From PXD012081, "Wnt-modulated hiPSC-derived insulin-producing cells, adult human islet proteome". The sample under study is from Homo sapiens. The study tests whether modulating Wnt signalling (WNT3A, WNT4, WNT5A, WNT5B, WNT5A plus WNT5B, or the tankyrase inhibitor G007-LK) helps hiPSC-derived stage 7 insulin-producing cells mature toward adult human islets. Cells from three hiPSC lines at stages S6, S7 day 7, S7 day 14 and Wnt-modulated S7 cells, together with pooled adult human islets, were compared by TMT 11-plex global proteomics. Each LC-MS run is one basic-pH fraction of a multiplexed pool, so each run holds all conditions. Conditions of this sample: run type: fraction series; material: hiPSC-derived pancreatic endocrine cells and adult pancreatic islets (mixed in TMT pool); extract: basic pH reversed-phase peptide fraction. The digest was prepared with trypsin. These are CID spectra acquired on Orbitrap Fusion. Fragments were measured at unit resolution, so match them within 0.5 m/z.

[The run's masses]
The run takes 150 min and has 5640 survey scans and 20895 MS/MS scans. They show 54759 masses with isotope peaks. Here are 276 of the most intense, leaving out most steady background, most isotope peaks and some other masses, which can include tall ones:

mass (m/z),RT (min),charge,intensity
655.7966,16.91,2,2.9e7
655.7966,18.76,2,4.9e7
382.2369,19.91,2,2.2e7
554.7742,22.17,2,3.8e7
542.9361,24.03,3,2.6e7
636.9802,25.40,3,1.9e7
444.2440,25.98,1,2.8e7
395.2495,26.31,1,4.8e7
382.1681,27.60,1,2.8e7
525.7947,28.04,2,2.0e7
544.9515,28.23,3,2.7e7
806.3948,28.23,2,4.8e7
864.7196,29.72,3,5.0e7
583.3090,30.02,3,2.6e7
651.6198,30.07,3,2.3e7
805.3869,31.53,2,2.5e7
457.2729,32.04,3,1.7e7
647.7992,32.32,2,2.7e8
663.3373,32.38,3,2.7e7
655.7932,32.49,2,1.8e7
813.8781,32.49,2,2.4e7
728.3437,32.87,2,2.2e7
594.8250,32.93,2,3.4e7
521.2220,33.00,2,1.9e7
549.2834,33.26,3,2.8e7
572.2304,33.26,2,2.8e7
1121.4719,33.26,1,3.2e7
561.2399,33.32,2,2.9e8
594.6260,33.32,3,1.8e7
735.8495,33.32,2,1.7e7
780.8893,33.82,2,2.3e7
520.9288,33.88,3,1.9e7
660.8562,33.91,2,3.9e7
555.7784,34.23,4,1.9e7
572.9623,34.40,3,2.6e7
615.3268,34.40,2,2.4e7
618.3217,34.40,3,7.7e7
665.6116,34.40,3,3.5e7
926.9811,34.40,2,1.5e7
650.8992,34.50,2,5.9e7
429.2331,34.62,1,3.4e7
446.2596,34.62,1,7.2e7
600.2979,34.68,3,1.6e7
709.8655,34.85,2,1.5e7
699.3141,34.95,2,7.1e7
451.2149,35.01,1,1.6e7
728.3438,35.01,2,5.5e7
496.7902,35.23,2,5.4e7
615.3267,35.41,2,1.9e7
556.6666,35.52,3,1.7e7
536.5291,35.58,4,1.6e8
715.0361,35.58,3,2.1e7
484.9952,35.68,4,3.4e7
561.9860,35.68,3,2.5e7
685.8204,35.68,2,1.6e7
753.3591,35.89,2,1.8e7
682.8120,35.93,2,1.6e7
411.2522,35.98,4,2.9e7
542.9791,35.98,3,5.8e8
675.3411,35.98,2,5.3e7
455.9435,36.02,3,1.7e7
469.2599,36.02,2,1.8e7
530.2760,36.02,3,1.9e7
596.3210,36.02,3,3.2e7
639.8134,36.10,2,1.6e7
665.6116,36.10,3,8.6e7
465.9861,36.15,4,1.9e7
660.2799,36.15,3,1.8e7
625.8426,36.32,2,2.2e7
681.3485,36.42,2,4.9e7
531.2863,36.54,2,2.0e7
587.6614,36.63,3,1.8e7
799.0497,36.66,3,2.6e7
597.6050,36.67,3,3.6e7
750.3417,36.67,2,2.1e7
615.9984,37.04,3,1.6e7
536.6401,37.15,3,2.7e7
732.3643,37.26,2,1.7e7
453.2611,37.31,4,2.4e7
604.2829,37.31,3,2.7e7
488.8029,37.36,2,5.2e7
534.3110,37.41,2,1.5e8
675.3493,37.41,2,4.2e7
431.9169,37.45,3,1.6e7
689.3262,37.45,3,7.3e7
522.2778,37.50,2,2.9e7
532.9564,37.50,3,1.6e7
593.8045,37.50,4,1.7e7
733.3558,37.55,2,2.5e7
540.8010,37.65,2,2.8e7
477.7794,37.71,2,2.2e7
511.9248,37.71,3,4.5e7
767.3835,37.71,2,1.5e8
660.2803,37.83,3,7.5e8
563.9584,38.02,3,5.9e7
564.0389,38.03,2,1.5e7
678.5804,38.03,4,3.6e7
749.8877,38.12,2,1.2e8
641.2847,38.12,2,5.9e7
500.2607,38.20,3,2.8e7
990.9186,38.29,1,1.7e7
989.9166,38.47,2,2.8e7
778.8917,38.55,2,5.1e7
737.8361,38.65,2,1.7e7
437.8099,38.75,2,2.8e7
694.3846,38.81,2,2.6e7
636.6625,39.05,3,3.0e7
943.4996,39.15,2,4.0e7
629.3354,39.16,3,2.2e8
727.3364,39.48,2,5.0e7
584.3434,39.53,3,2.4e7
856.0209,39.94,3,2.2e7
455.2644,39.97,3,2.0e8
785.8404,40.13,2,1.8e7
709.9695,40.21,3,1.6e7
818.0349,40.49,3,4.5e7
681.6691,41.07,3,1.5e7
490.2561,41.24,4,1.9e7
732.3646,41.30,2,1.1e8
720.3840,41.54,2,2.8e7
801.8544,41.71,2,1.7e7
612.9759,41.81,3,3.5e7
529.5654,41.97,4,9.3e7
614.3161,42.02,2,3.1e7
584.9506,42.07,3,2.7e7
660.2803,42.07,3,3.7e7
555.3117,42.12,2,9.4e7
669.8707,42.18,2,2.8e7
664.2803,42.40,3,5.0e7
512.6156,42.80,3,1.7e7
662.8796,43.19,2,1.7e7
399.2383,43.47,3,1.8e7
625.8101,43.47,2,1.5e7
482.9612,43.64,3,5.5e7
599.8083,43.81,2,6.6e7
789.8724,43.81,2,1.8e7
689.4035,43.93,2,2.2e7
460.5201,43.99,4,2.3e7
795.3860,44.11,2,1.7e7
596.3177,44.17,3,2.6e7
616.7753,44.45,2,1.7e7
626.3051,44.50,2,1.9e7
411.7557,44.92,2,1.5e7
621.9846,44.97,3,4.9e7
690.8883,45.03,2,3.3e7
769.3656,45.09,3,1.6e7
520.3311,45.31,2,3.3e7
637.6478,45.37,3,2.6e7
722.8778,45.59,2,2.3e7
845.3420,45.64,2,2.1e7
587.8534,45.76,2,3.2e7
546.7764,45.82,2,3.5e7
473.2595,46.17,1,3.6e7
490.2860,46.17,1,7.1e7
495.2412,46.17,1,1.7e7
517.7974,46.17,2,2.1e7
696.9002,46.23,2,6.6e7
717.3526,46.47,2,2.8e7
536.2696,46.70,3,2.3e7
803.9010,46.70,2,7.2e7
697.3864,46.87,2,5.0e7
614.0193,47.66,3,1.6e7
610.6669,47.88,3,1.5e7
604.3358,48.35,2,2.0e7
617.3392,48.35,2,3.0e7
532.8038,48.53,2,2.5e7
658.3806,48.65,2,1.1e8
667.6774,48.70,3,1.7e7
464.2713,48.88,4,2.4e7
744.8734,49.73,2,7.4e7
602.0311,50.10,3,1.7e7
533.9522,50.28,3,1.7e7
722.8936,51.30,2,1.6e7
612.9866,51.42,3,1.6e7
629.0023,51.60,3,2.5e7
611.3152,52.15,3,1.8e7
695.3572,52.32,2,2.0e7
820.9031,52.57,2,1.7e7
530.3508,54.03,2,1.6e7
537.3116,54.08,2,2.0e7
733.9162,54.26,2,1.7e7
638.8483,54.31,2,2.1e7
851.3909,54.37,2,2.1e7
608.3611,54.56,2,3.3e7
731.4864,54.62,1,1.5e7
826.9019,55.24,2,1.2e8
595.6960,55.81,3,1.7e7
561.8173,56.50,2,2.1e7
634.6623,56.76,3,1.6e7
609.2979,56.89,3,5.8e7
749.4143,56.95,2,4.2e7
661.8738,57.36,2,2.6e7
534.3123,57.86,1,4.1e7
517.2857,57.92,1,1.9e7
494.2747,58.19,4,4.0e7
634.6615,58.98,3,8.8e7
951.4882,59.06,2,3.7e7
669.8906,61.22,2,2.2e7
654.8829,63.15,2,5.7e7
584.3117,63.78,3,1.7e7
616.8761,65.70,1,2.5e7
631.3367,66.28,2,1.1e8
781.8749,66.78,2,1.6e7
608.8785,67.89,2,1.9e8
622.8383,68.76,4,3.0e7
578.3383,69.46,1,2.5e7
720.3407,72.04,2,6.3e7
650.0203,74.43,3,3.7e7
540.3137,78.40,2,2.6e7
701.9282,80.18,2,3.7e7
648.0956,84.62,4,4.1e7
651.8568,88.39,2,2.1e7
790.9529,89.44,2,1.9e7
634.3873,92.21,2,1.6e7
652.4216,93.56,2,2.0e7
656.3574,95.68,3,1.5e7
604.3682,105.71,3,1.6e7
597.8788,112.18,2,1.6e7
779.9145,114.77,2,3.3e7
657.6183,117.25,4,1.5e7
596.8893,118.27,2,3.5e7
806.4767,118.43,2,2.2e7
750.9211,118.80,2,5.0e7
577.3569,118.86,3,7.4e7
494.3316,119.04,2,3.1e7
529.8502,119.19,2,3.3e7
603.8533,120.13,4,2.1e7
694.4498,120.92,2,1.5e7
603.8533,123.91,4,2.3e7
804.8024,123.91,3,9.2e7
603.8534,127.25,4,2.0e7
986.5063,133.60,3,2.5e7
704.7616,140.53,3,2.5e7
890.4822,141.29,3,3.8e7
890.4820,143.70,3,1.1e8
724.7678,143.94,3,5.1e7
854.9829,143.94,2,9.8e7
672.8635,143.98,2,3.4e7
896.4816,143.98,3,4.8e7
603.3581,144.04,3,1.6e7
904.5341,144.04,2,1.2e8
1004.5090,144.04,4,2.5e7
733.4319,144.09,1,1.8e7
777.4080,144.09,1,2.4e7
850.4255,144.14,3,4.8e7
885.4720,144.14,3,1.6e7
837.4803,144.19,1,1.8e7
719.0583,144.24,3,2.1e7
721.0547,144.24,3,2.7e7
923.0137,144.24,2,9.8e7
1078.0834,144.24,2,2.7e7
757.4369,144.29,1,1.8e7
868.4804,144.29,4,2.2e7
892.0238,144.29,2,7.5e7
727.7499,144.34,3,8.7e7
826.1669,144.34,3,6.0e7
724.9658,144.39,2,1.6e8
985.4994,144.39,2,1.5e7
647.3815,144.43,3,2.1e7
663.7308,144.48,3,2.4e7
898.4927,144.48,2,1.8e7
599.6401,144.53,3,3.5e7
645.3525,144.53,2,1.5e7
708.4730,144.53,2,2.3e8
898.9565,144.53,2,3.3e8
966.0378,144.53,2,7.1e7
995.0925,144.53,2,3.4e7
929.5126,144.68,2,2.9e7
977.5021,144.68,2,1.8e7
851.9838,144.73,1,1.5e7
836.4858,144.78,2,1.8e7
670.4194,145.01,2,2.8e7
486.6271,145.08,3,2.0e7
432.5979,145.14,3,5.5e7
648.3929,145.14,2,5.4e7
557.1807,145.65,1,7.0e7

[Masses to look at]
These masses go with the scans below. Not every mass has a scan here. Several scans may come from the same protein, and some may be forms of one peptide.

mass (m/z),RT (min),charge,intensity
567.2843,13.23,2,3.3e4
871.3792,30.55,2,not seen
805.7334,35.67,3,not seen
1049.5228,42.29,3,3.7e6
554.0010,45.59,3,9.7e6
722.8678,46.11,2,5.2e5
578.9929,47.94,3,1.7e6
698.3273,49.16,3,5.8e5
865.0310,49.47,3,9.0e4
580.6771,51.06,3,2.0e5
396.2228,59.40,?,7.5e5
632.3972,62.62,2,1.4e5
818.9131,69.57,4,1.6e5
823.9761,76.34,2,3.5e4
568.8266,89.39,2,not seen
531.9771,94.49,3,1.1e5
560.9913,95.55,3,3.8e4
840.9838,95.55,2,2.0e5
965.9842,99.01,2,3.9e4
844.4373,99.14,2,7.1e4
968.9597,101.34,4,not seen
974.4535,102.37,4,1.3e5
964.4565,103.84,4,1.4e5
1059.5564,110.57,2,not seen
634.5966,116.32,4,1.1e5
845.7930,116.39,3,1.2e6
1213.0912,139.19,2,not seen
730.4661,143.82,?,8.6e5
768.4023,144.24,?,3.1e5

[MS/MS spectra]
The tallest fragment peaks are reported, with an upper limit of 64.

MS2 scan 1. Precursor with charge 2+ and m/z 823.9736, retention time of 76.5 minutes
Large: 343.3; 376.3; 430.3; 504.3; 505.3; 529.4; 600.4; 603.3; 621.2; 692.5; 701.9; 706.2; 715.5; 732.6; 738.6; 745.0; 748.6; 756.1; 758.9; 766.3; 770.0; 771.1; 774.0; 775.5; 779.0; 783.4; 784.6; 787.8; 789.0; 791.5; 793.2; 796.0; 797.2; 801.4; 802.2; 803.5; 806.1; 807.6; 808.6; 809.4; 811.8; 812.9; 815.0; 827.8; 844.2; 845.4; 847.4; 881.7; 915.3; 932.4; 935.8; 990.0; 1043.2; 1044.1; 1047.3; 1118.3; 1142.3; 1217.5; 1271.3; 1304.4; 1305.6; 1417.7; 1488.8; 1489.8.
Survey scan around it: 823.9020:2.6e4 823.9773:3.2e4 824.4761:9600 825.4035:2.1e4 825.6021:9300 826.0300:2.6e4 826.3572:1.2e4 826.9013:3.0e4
Peak annotations:
376.3 → y1
505.3 → y2
732.6 → y4
932.4 → y6
1304.4 → y9
343.3 → b1
802.2 → b5
915.3 → b6
1142.3 → b8
1271.3 → b9
815.0 → parent-H2O^2+
1305.6 → y9 iso1
ID: [TMT6plex]-IQDESLINEK[TMT6plex]
Confidence in the match: probable, 90%
Protein: Serine/threonine-protein phosphatase 6 regulatory ankyrin repeat subunit B (ANKRD44, Q8N8A2)

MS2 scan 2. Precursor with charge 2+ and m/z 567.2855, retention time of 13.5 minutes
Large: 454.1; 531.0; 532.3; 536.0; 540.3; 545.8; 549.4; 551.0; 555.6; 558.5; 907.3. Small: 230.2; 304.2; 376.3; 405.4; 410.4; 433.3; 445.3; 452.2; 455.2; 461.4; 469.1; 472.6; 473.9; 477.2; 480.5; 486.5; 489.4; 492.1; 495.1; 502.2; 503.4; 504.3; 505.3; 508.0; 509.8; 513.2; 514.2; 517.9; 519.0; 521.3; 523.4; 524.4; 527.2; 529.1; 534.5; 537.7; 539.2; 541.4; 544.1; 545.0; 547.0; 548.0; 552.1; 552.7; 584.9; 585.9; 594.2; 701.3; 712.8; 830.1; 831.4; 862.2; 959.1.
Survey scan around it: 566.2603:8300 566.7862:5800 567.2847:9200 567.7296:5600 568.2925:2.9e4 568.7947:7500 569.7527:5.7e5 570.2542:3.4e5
Peak annotations:
304.2 → y2
433.3 → y3
701.3 → b4
454.1 → b2-H2O
558.5 → parent-H2O^2+
455.2 → b2-H2O iso1
ID: [TMT6plex]-ELNDEER
Confidence in the match: probable, 90%
Protein: Ubiquitin conjugation factor E4 A (UBE4A, Q14139)

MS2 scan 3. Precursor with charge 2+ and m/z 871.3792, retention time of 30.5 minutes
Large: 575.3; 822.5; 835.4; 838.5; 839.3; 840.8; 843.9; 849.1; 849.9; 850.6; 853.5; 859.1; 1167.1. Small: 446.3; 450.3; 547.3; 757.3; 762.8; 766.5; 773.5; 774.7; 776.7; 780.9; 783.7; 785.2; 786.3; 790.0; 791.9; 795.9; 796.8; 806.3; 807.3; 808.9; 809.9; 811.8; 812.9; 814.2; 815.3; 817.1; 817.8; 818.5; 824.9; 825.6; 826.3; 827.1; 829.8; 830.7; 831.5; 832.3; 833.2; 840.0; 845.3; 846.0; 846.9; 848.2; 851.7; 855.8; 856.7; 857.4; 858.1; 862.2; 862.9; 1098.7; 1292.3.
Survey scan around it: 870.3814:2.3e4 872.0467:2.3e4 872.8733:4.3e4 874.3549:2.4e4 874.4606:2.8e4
Peak annotations:
1167.1 → y9
446.3 → b2
1292.3 → b9
575.3 → b3 or y9-H2O^2+
862.2 → parent-H2O^2+
ID: [TMT6plex]-SEEPNC[Carbamidomethyl]AC[Carbamidomethyl]DQFR
Confidence in the match: probable, 90%
Protein: Low-density lipoprotein receptor-related protein 12 (LRP12, Q9Y561)

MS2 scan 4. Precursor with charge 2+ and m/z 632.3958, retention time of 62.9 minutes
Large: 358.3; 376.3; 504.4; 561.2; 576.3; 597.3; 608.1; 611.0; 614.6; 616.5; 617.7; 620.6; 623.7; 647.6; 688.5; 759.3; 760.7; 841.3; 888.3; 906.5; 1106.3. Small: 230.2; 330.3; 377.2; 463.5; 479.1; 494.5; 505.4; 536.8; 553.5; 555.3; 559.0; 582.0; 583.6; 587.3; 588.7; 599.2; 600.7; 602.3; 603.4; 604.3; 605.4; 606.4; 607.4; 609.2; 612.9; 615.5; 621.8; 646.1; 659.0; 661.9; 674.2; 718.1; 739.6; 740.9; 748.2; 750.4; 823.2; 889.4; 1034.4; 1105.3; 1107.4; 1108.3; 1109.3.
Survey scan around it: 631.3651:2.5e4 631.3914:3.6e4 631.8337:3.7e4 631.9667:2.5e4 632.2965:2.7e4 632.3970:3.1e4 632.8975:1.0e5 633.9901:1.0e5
Peak annotations:
376.3 → y1
504.4 → y2
688.5 → y4
759.3 → y5
906.5 → y6
358.3 → b1
576.3 → b3
647.6 → b4
760.7 → b5
330.3 → a1
623.7 → parent-H2O^2+
377.2 → y1 iso1
ID: [TMT6plex]-QFAAIQK[TMT6plex]
Confidence in the match: secure, 99%
Protein: Ubiquitin conjugation factor E4 A (UBE4A, Q14139)

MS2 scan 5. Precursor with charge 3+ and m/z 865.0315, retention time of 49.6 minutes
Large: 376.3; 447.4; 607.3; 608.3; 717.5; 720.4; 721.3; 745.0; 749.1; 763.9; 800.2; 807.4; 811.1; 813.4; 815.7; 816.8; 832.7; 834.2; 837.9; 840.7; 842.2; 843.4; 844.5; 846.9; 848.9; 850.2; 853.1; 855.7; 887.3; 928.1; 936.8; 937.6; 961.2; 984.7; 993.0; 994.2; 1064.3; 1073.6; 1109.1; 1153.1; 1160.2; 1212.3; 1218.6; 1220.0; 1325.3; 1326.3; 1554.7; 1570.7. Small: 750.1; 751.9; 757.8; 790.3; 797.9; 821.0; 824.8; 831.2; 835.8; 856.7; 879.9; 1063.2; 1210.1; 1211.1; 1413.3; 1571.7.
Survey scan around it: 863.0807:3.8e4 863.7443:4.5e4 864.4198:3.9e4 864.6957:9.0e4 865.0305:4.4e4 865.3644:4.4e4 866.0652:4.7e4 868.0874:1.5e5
Peak annotations:
376.3 → y1
447.4 → y2
607.3 → y3
720.4 → y4
800.2 → y12^2+
936.8 → b14^2+
1073.6 → b16^2+
1109.1 → b17^2+
928.1 → b14-H2O^2+
608.3 → y3 iso1
ID: [TMT6plex]-C[Carbamidomethyl]NNMDEC[Carbamidomethyl]GDSSDEEIC[Carbamidomethyl]AK[TMT6plex] at M+1
Confidence in the match: secure, 99%
Protein: Low-density lipoprotein receptor-related protein 12 (LRP12, Q9Y561)

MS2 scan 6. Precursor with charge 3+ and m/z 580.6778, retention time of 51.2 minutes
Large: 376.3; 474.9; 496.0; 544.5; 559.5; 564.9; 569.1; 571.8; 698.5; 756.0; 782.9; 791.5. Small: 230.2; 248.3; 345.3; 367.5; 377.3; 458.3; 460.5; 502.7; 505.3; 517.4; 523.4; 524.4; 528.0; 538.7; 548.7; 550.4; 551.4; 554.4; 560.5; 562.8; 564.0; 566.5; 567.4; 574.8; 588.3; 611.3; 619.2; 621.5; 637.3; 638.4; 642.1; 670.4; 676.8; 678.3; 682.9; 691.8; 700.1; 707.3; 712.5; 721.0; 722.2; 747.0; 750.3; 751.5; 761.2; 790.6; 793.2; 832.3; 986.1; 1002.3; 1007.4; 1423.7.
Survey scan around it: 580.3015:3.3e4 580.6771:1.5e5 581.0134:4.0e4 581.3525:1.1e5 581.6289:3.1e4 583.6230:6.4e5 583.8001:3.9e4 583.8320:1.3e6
Peak annotations:
376.3 → y1
496.0 → y5^2+
642.1 → y7^2+
698.5 → y8^2+
345.3 → b1
458.3 → b2
621.5 → b3
750.3 → b4
1007.4 → b7
682.9 → b8^2+
377.3 → y1 iso1
ID: [TMT6plex]-DLYEAGEK[TMT6plex]K[TMT6plex]
Confidence in the match: secure, 99%
Protein: Annexin A4 (ANXA4, P09525)

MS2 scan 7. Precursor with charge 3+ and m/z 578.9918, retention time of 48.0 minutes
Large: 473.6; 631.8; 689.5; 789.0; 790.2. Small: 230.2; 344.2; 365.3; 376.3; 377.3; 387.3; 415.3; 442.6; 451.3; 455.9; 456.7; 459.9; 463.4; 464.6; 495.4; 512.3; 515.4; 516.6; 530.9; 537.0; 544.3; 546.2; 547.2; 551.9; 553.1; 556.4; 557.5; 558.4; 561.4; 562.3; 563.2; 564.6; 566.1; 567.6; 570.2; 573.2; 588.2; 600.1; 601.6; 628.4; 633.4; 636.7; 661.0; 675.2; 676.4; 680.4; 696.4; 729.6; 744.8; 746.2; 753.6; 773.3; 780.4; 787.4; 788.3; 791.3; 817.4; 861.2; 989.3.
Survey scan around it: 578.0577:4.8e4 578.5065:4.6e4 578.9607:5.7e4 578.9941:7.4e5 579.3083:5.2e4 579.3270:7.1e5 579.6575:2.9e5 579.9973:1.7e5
Peak annotations:
376.3 → y1
473.6 → y6^2+
530.9 → y7^2+
661.0 → y9^2+
696.4 → y10^2+
344.2 → b1
415.3 → b2
546.2 → b3
675.2 → b4
790.2 → b5
861.2 → b6
680.4 → b10^2+
628.4 → y3-NH3
573.2 → parent-H2O^3+
377.3 → y1 iso1
547.2 → b3 iso1
791.3 → b5 iso1
ID: [TMT6plex]-NAMEDAQTLRK[TMT6plex]
Confidence in the match: secure, 99%
Protein: Annexin A4 (ANXA4, P09525)

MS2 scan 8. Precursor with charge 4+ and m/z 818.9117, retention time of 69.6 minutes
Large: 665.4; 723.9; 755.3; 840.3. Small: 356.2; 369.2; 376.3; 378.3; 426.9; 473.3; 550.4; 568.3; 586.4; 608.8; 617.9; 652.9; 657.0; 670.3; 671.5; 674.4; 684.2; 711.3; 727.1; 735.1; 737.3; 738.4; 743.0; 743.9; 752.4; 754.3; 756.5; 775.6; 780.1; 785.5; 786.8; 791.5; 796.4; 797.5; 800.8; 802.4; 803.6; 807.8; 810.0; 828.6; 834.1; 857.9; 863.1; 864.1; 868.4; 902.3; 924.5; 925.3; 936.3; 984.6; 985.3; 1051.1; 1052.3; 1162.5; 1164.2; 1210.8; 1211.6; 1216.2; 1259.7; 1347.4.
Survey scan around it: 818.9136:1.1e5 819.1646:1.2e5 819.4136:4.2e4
Peak annotations:
670.3 → y6
785.5 → y7
1211.6 → y11
828.6 → y13^2+
1162.5 → y19^2+
807.8 → y20^3+
1259.7 → y21^2+
840.3 → y21^3+
684.2 → b4
755.3 → b5
671.5 → y6 iso1
ID: [TMT6plex]-SEHTAPPPEEPTDK[TMT6plex]SPEAEDPLGVER
Confidence in the match: secure, 99%
Protein: Zinc finger protein 512B (ZNF512B, Q96KM6)

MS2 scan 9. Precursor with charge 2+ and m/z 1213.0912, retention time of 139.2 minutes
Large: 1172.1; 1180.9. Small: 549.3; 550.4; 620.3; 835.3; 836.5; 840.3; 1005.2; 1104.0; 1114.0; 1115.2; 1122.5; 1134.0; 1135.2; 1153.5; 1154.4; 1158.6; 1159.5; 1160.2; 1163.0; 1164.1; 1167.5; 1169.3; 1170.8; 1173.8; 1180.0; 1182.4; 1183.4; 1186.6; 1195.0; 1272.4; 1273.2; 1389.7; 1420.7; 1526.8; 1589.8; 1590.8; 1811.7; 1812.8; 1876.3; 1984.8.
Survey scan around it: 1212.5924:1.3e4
Peak annotations:
835.3 → y5
549.3 → b3
550.4 → b3 iso1
ID: [TMT6plex]-FGDYQC[Carbamidomethyl]NSAM[Oxidation]GISQMLK[TMT6plex] at M+1
Confidence in the match: favoured, 65%
Protein: Arginine--tRNA ligase, cytoplasmic (RARS1, P54136), if the peptide is right

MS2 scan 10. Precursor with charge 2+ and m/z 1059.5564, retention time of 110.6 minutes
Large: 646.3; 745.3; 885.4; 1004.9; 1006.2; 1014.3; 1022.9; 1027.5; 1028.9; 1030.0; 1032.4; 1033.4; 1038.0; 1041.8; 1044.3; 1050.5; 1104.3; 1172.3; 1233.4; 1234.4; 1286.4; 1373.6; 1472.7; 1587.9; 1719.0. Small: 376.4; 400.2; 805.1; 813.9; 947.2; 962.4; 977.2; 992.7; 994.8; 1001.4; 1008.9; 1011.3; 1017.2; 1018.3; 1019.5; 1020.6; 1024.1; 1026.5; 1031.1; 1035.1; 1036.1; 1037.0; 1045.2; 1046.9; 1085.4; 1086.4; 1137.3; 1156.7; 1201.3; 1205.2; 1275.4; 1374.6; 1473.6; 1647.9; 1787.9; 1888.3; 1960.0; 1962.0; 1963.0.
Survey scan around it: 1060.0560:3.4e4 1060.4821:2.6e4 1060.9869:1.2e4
Peak annotations:
885.4 → y9
1014.3 → y10
1085.4 → y11
1172.3 → y12
1286.4 → y13
1373.6 → y14
1472.7 → y15
1587.9 → y16
646.3 → b4
745.3 → b5
1104.3 → b9
1233.4 → b10
1647.9 → b14
1719.0 → b15
400.2 → y4 or b2-H2O
1050.5 → parent-H2O^2+
1234.4 → b10 iso1
1374.6 → y14 iso1
1473.6 → y15 iso1
ID: [TMT6plex]-TSLDVSNSAEPGFLAPGAR
Confidence in the match: secure, 99%
Protein: Neuron navigator 1 (NAV1, Q8NEY1)

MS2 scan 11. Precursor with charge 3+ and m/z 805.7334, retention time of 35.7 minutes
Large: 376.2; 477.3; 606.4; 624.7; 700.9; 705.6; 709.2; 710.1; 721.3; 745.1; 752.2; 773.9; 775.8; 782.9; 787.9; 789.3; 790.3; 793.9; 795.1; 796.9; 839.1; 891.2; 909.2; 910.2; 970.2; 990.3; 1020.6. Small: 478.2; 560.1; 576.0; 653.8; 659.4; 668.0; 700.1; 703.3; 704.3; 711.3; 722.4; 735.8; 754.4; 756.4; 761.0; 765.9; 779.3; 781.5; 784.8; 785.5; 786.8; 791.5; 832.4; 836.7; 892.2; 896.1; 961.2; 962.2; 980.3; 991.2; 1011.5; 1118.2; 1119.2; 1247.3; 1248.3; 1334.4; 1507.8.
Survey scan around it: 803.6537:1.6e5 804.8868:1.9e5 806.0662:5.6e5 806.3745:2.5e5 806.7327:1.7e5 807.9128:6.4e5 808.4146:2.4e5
Peak annotations:
376.2 → y1
477.3 → y2
606.4 → y3
721.3 → y4
909.2 → y6
980.3 → y7
891.2 → b6
990.3 → b7
1247.3 → b9
624.7 → b9^2+
1334.4 → b10
668.0 → b10^2+
1020.6 → b17^2+
703.3 → y4-H2O
790.3 → y5-H2O
709.2 → b11-H2O^2+
745.1 → b12-H2O^2+
839.1 → b14-H2O^2+
1011.5 → b17-H2O^2+
970.2 → b16^2+ or y16-H2O^2+
478.2 → y2 iso1
722.4 → y4 iso1
892.2 → b6 iso1
910.2 → y6 iso1
991.2 → b7 iso1
1248.3 → b9 iso1
ID: [TMT6plex]-TQTDSEVQESTATSDETK[TMT6plex]
Confidence in the match: secure, 99%
Protein: Ankyrin-2 (ANK2, Q01484)

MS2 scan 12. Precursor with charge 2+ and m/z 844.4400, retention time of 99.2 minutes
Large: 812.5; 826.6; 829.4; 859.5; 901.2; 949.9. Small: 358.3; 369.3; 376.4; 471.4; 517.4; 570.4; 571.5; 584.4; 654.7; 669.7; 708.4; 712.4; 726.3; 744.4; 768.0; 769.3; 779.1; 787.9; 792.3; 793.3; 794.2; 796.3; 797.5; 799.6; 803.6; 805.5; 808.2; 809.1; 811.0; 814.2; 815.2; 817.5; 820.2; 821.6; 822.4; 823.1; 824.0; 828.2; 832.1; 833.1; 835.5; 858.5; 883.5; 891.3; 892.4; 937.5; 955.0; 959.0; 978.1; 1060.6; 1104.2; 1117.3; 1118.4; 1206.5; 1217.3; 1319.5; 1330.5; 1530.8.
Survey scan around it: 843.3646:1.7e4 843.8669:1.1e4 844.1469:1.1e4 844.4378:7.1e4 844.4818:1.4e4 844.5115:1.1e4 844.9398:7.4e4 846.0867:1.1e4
Peak annotations:
369.3 → y3
829.4 → y7
358.3 → b1
471.4 → b2
584.4 → b3
744.4 → b4
859.5 → b5
1206.5 → b8
812.5 → y7-NH3
835.5 → parent-H2O^2+
ID: [TMT6plex]-QLIC[Carbamidomethyl]DPSYIPD[Dehydrated]R
Confidence in the match: probable, 85%
Protein: Rab GDP dissociation inhibitor alpha (GDI1, P31150)

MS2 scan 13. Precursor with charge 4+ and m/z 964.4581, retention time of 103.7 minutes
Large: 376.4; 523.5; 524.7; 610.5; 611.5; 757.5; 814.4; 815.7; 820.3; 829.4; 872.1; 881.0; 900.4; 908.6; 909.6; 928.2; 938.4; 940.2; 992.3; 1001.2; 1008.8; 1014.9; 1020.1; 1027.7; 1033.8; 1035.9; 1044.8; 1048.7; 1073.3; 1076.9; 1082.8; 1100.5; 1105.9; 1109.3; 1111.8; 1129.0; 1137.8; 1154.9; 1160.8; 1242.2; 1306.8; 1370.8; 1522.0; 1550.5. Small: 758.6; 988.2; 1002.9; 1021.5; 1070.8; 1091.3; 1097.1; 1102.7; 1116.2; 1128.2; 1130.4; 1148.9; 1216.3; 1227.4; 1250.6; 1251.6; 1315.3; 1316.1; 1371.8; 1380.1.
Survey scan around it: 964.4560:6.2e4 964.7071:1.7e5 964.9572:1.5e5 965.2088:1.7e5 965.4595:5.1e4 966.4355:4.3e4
Peak annotations:
376.4 → y1
523.5 → y2
610.5 → y3
757.5 → y4
814.4 → y5
928.2 → y15^2+
1020.1 → y17^2+
1048.7 → y18^2+
1227.4 → y19^2+
1001.2 → b14^2+
1044.8 → b15^2+
1109.3 → b16^2+
1137.8 → b17^2+
1250.6 → b19^2+
1315.3 → b20^2+
1380.1 → b21^2+
992.3 → b14-H2O^2+
1370.8 → b21-H2O^2+
1100.5 → b16-H2O^2+ or b16-NH3^2+
524.7 → y2 iso1
611.5 → y3 iso1
ID: [TMT6plex]-QEEEQDLDGEK[TMT6plex]GPSSEGPEEED[Dehydrated]GEGFSFK[TMT6plex]
Confidence in the match: uncertain, 50%
Could also be: [TMT6plex]-QEEEQDLDGEK[TMT6plex]GPSSEGPEEE[Dehydrated]DGEGFSFK[TMT6plex] (outside chance, 15%); [TMT6plex]-QEEEQDLDGEK[TMT6plex]GPSSEGPEEEDGE[Dehydrated]GFSFK[TMT6plex] (outside chance, 15%); [TMT6plex]-QEEEQDLDGEK[TMT6plex]GPSSEGPEE[Dehydrated]EDGEGFSFK[TMT6plex] (outside chance, 5%)
The site of the modification is ambiguous.
Protein: Matrix-remodeling-associated protein 7 (MXRA7, P84157)

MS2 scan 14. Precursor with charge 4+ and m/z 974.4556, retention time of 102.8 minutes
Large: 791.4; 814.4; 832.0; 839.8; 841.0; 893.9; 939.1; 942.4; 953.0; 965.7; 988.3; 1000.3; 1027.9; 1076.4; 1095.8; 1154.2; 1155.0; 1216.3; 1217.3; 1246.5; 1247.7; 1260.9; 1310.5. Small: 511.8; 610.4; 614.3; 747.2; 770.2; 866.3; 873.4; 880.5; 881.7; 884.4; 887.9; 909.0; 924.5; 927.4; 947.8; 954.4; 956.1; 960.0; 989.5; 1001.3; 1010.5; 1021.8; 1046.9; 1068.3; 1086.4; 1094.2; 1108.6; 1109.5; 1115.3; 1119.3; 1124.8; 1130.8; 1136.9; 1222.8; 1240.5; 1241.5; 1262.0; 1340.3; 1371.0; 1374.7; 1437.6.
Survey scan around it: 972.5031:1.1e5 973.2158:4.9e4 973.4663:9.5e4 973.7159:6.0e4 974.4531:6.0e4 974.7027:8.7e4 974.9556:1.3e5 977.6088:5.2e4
Peak annotations:
610.4 → y3
814.4 → y5
511.8 → y7^2+
839.8 → y13^2+
947.8 → y15^2+
1068.3 → y18^2+
832.0 → y19^3+
1340.3 → y21^2+
893.9 → y21^3+
873.4 → b5
988.3 → b6
1216.3 → b8
880.5 → b11^2+
909.0 → b12^2+
989.5 → b6 iso1
1217.3 → b8 iso1
ID: [TMT6plex]-QEEEQDLDGEK[TMT6plex]GPSSEGPEEEDGEGFSFK[TMT6plex] with a sodium ion in place of a proton (+21.982 Da); the site is not settled
Confidence in the match: probable, 90%
Protein: Matrix-remodeling-associated protein 7 (MXRA7, P84157)

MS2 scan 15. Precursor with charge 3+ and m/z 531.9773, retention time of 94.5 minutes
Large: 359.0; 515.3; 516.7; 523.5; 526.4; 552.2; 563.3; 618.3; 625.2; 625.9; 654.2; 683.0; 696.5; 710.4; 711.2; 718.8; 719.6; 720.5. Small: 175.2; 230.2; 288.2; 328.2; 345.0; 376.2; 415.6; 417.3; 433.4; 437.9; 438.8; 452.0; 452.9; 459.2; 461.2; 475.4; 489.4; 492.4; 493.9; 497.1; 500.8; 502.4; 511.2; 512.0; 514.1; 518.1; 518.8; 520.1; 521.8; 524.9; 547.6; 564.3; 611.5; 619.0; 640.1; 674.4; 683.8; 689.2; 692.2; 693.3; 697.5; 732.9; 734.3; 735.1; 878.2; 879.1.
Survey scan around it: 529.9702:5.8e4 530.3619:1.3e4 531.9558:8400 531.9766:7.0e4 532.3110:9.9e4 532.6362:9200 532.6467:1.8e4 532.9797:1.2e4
Peak annotations:
175.2 → y1
288.2 → y2
492.4 → y4
563.3 → y5
692.2 → y6
618.3 → y8^2+
516.7 → b4^2+
552.2 → b5^2+
625.2 → b6^2+
654.2 → b7^2+
710.4 → b8^2+
328.2 → y3-NH3
359.0 → b1 or b2^2+
526.4 → parent-H2O^3+
564.3 → y5 iso1
ID: [TMT6plex]-EK[TMT6plex]WEAFGLR
Confidence in the match: secure, 99%
Protein: Midasin (MDN1, Q9NU22)

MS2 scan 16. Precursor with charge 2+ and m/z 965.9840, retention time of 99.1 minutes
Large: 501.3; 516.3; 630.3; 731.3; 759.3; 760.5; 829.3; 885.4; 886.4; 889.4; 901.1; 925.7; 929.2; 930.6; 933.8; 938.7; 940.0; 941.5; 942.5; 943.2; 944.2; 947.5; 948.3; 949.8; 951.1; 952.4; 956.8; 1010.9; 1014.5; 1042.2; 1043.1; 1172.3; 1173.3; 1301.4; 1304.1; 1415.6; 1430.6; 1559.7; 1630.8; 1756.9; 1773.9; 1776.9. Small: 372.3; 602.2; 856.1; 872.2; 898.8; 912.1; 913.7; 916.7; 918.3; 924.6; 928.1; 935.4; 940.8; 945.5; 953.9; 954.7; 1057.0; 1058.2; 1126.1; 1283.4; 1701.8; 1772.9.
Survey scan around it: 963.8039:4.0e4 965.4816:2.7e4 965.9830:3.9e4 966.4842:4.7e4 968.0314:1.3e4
Peak annotations:
516.3 → y4
889.4 → y7
1172.3 → y10
1301.4 → y11
1430.6 → y12
1559.7 → y13
1630.8 → y14
372.3 → b2
501.3 → b3
630.3 → b4
759.3 → b5
1042.2 → b8
1415.6 → b11
1756.9 → b14
872.2 → y7-NH3
602.2 → a4
731.3 → a5
885.4 → a7
1014.5 → a8
956.8 → parent-H2O^2+
1043.1 → b8 iso1
1173.3 → y10 iso1
ID: [TMT6plex]-AAEEEPGEPFEIVER
Confidence in the match: secure, 99%
Protein: Ankyrin-2 (ANK2, Q01484)

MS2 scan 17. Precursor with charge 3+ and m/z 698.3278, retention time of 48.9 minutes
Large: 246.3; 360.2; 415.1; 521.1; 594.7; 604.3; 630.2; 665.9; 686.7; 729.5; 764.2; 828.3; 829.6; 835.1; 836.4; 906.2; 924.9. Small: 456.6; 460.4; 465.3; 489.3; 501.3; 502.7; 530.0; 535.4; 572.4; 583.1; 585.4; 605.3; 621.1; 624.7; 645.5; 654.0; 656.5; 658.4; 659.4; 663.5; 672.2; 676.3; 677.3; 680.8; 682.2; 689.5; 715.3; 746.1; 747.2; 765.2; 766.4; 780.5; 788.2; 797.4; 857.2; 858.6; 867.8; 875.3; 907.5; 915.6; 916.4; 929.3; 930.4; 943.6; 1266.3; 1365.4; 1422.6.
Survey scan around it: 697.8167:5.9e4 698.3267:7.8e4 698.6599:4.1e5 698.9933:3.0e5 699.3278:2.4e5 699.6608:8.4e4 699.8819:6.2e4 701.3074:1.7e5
Peak annotations:
360.2 → y3
489.3 → y4
604.3 → y5
764.2 → y6
835.1 → y7
906.2 → y8
658.4 → b4
715.3 → b5
828.3 → b6
929.3 → b7
594.7 → b9^2+
630.2 → b10^2+
746.1 → y6-H2O
747.2 → y6-NH3
680.8 → y12-H2O^2+
521.1 → b8-H2O^2+ or b8-NH3^2+
605.3 → y5 iso1
765.2 → y6 iso1
ID: [TMT6plex]-ETPTGLTEEAAC[Carbamidomethyl]DEGQR
Confidence in the match: secure, 99%
Protein: Ankyrin-2 (ANK2, Q01484)

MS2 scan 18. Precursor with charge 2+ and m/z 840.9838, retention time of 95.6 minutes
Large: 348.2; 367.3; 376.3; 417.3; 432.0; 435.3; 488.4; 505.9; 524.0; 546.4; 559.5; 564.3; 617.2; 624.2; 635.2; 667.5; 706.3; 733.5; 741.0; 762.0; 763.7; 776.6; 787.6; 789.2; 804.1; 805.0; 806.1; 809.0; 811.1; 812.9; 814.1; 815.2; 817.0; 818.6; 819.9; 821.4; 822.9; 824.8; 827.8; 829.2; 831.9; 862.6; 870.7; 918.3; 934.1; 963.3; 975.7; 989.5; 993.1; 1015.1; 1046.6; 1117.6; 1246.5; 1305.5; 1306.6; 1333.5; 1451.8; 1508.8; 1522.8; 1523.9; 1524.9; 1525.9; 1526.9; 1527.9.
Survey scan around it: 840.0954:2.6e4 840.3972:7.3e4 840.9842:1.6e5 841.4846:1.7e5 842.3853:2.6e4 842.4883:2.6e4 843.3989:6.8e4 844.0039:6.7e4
Peak annotations:
376.3 → y1
733.5 → y2
862.6 → y3
975.7 → y4
1046.6 → y5
524.0 → y5^2+
1117.6 → y6
559.5 → y6^2+
624.2 → y7^2+
1333.5 → y8
667.5 → y8^2+
741.0 → y9^2+
776.6 → y10^2+
348.2 → b3
435.3 → b4
564.3 → b5
635.2 → b6
706.3 → b7
1305.5 → b10
417.3 → b4-H2O
617.2 → b6-H2O
831.9 → parent-H2O^2+
1306.6 → b10 iso1
ID: [Acetyl]-SAFSEAALEK[TMT6plex]K[TMT6plex]
Confidence in the match: secure, 99%
Protein: Regulation of nuclear pre-mRNA domain-containing protein 1A (RPRD1A, Q96P16)

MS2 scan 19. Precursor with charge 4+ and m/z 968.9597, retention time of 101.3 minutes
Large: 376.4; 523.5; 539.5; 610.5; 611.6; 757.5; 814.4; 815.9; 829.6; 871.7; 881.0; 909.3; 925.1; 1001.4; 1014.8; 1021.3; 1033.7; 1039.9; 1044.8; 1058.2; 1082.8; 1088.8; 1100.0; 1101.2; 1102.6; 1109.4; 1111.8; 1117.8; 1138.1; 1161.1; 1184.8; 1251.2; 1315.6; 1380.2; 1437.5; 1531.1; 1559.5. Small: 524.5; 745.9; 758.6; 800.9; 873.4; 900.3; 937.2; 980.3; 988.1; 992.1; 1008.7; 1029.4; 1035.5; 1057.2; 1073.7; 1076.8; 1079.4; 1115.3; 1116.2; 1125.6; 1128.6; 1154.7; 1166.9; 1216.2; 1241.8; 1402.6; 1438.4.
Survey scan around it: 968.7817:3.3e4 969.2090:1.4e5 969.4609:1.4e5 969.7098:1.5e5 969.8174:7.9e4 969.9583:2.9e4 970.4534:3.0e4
Against scan 14, this peptide measures about 21.98 Da lighter. Recurring here: scan 14's b5, b12^2+, y3 and y5. Shifted by that mass, divided by the ion's charge: that scan's y15^2+ to 937.2.
Peak annotations:
376.4 → y1
523.5 → y2
610.5 → y3
757.5 → y4
814.4 → y5
937.2 → y15^2+
980.3 → y16^2+
1029.4 → y17^2+
925.1 → y22^3+
873.4 → b5
1402.6 → b10
909.3 → b12^2+
1001.4 → b14^2+
1044.8 → b15^2+
1109.4 → b16^2+
1437.5 → b22^2+
992.1 → b14-H2O^2+
1035.5 → b15-H2O^2+
1100.0 → b16-H2O^2+
1128.6 → b17-H2O^2+
1241.8 → b19-H2O^2+
524.5 → y2 iso1
611.6 → y3 iso1
758.6 → y4 iso1
ID: [TMT6plex]-QEEEQDLDGEK[TMT6plex]GPSSEGPEEEDGEGFSFK[TMT6plex]
Confidence in the match: secure, 99%
Protein: Matrix-remodeling-associated protein 7 (MXRA7, P84157)

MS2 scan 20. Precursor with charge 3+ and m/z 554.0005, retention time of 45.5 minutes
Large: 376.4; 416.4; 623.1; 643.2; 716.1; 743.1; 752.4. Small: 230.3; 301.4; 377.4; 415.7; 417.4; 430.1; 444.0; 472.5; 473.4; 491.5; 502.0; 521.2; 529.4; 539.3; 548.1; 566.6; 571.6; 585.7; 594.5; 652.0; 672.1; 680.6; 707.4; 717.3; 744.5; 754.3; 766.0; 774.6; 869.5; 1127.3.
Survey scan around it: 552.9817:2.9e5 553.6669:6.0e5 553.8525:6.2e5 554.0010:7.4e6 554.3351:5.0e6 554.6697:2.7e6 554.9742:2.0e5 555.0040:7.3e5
Peak annotations:
376.4 → y1
491.5 → y2
774.6 → y5
566.6 → y6^2+
623.1 → y7^2+
680.6 → y8^2+
301.4 → b1
416.4 → b2
529.4 → b3
444.0 → b4^2+
472.5 → b5^2+
585.7 → b7^2+
643.2 → b8^2+
377.4 → y1 iso1
417.4 → b2 iso1
ID: [TMT6plex]-ADIK[TMT6plex]GPEDK[TMT6plex]
Confidence in the match: secure, 99%
Protein: ATP synthase F(1) complex subunit gamma, mitochondrial (ATP5F1C, P36542)

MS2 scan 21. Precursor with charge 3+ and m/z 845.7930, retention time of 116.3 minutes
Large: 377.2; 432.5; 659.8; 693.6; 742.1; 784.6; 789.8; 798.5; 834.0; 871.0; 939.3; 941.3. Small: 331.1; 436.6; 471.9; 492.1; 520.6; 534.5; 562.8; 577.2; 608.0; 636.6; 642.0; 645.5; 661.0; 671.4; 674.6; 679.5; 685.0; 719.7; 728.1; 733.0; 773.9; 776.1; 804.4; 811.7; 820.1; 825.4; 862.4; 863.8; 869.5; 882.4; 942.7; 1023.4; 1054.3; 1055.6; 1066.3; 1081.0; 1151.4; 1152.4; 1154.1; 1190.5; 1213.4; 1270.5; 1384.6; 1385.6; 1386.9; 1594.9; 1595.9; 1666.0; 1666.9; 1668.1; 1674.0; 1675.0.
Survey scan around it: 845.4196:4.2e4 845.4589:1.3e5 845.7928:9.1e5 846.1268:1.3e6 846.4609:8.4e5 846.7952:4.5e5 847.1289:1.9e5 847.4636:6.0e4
Peak annotations:
941.3 → y7
862.4 → b3
1384.6 → b8
1594.9 → b10
1666.0 → b11
939.3 → b13^2+
1081.0 → b16^2+
789.8 → b10-NH3^2+
1385.6 → b8 iso1
1595.9 → b10 iso1
1666.9 → b11 iso1
ID: [TMT6plex]-C[Carbamidomethyl]K[TMT6plex]DGFFGNPLAPNPADK[TMT6plex]
Confidence in the match: secure, 99%
Protein: Laminin subunit gamma-1 (LAMC1, P11047)

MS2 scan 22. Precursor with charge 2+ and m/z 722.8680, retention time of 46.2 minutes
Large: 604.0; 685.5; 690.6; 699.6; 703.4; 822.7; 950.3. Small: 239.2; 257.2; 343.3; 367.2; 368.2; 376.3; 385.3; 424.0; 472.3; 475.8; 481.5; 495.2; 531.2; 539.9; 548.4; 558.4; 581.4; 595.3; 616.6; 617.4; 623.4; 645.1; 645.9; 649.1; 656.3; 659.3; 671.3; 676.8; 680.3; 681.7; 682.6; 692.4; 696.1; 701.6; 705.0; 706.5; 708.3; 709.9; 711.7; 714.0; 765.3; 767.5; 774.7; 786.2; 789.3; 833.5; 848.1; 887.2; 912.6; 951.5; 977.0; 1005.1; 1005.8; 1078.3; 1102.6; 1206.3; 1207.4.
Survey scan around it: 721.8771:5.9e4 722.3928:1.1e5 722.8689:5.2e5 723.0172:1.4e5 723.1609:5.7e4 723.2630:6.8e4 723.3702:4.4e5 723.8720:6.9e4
Peak annotations:
367.2 → y3
495.2 → y4
786.2 → y6
887.2 → y7
343.3 → b1
558.4 → b3
659.3 → b4
950.3 → b6
1078.3 → b7
1206.3 → b8
951.5 → b6 iso1
1207.4 → b8 iso1
ID: [TMT6plex]-ISQTYQQQYG
Confidence in the match: secure, 99%
Protein: Annexin A4 (ANXA4, P09525)

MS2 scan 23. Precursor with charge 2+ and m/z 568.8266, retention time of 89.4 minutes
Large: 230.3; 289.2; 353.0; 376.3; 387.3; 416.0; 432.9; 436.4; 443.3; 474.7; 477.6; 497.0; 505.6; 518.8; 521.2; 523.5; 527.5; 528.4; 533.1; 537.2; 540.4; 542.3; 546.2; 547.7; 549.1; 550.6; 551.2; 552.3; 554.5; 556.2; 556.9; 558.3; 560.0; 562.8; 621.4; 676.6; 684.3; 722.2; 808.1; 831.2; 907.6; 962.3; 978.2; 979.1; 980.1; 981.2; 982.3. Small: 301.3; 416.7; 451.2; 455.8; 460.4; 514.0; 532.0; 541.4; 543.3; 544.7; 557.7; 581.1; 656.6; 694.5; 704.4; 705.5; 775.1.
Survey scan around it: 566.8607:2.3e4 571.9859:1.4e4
Peak annotations:
581.1 → y4
808.1 → y6
556.2 → b3
684.3 → b4
831.2 → b5
962.3 → b6
560.0 → parent-H2O^2+
ID: [TMT6plex]-VNIQFMR
Confidence in the match: secure, 98%
Protein: Rab11 family-interacting protein 2 (RAB11FIP2, Q7L804)

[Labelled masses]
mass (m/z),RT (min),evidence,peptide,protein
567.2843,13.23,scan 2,[TMT6plex]-ELNDEER,UBE4A
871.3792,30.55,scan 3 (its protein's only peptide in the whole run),[TMT6plex]-SEEPNC[Carbamidomethyl]AC[Carbamidomethyl]DQFR,LRP12 (rests on one peptide)
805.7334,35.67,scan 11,[TMT6plex]-TQTDSEVQESTATSDETK[TMT6plex],ANK2
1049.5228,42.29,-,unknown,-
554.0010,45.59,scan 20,[TMT6plex]-ADIK[TMT6plex]GPEDK[TMT6plex],ATP5F1C
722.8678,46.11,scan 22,[TMT6plex]-ISQTYQQQYG,ANXA4
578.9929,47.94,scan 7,[TMT6plex]-NAMEDAQTLRK[TMT6plex],ANXA4
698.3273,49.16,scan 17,[TMT6plex]-ETPTGLTEEAAC[Carbamidomethyl]DEGQR,ANK2
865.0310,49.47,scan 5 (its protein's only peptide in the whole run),[TMT6plex]-C[Carbamidomethyl]NNMDEC[Carbamidomethyl]GDSSDEEIC[Carbamidomethyl]AK[TMT6plex] at M+1,LRP12 (rests on one peptide)
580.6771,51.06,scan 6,[TMT6plex]-DLYEAGEK[TMT6plex]K[TMT6plex],ANXA4
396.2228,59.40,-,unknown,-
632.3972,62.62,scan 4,[TMT6plex]-QFAAIQK[TMT6plex],UBE4A
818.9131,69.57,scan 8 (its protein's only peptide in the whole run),[TMT6plex]-SEHTAPPPEEPTDK[TMT6plex]SPEAEDPLGVER,ZNF512B (rests on one peptide)
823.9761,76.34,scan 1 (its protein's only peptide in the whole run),[TMT6plex]-IQDESLINEK[TMT6plex],ANKRD44 (rests on one peptide)
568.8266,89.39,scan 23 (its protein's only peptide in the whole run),[TMT6plex]-VNIQFMR,RAB11FIP2 (rests on one peptide)
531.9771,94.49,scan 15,[TMT6plex]-EK[TMT6plex]WEAFGLR,MDN1
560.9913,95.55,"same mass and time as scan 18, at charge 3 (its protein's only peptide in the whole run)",[Acetyl]-SAFSEAALEK[TMT6plex]K[TMT6plex],RPRD1A (rests on one peptide)
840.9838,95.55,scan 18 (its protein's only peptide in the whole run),[Acetyl]-SAFSEAALEK[TMT6plex]K[TMT6plex],RPRD1A (rests on one peptide)
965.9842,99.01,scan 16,[TMT6plex]-AAEEEPGEPFEIVER,ANK2
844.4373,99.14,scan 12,[TMT6plex]-QLIC[Carbamidomethyl]DPSYIPD[Dehydrated]R,GDI1
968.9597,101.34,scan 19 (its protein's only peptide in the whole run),[TMT6plex]-QEEEQDLDGEK[TMT6plex]GPSSEGPEEEDGEGFSFK[TMT6plex],MXRA7 (rests on one peptide)
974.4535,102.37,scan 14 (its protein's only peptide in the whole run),[TMT6plex]-QEEEQDLDGEK[TMT6plex]GPSSEGPEEEDGEGFSFK[TMT6plex] with a sodium ion in place of a proton (+21.982 Da) (unlocalised),MXRA7 (rests on one peptide)
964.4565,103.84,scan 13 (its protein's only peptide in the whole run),[TMT6plex]-QEEEQDLDGEK[TMT6plex]GPSSEGPEEED[Dehydrated]GEGFSFK[TMT6plex] (site uncertain),MXRA7 (rests on one peptide)
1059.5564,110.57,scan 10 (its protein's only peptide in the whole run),[TMT6plex]-TSLDVSNSAEPGFLAPGAR,NAV1 (rests on one peptide)
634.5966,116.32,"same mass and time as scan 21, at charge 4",[TMT6plex]-C[Carbamidomethyl]K[TMT6plex]DGFFGNPLAPNPADK[TMT6plex],LAMC1
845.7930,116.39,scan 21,[TMT6plex]-C[Carbamidomethyl]K[TMT6plex]DGFFGNPLAPNPADK[TMT6plex],LAMC1
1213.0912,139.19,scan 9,[TMT6plex]-FGDYQC[Carbamidomethyl]NSAM[Oxidation]GISQMLK[TMT6plex] at M+1 (uncertain),"RARS1, if the peptide is right"
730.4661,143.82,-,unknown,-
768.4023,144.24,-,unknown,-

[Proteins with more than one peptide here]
- Scans 2 and 4: 2 peptides of Ubiquitin conjugation factor E4 A (UBE4A, Q14139). These scans cover residues 27-33 and 469-475 of its 1066 residues.
- Scans 3 and 5: 2 peptides of Low-density lipoprotein receptor-related protein 12 (LRP12, Q9Y561). These scans cover residues 161-172 and 185-202 of its 859 residues.
- Scans 6, 7 and 22: 3 peptides of Annexin A4 (ANXA4, P09525). These scans cover residues 15-25, 124-133 and 177-185 of its 319 residues.
- Scans 11, 16 and 17: 3 peptides of Ankyrin-2 (ANK2, Q01484). These scans cover residues 1540-1554, 2338-2354 and 2363-2380 of its 3957 residues.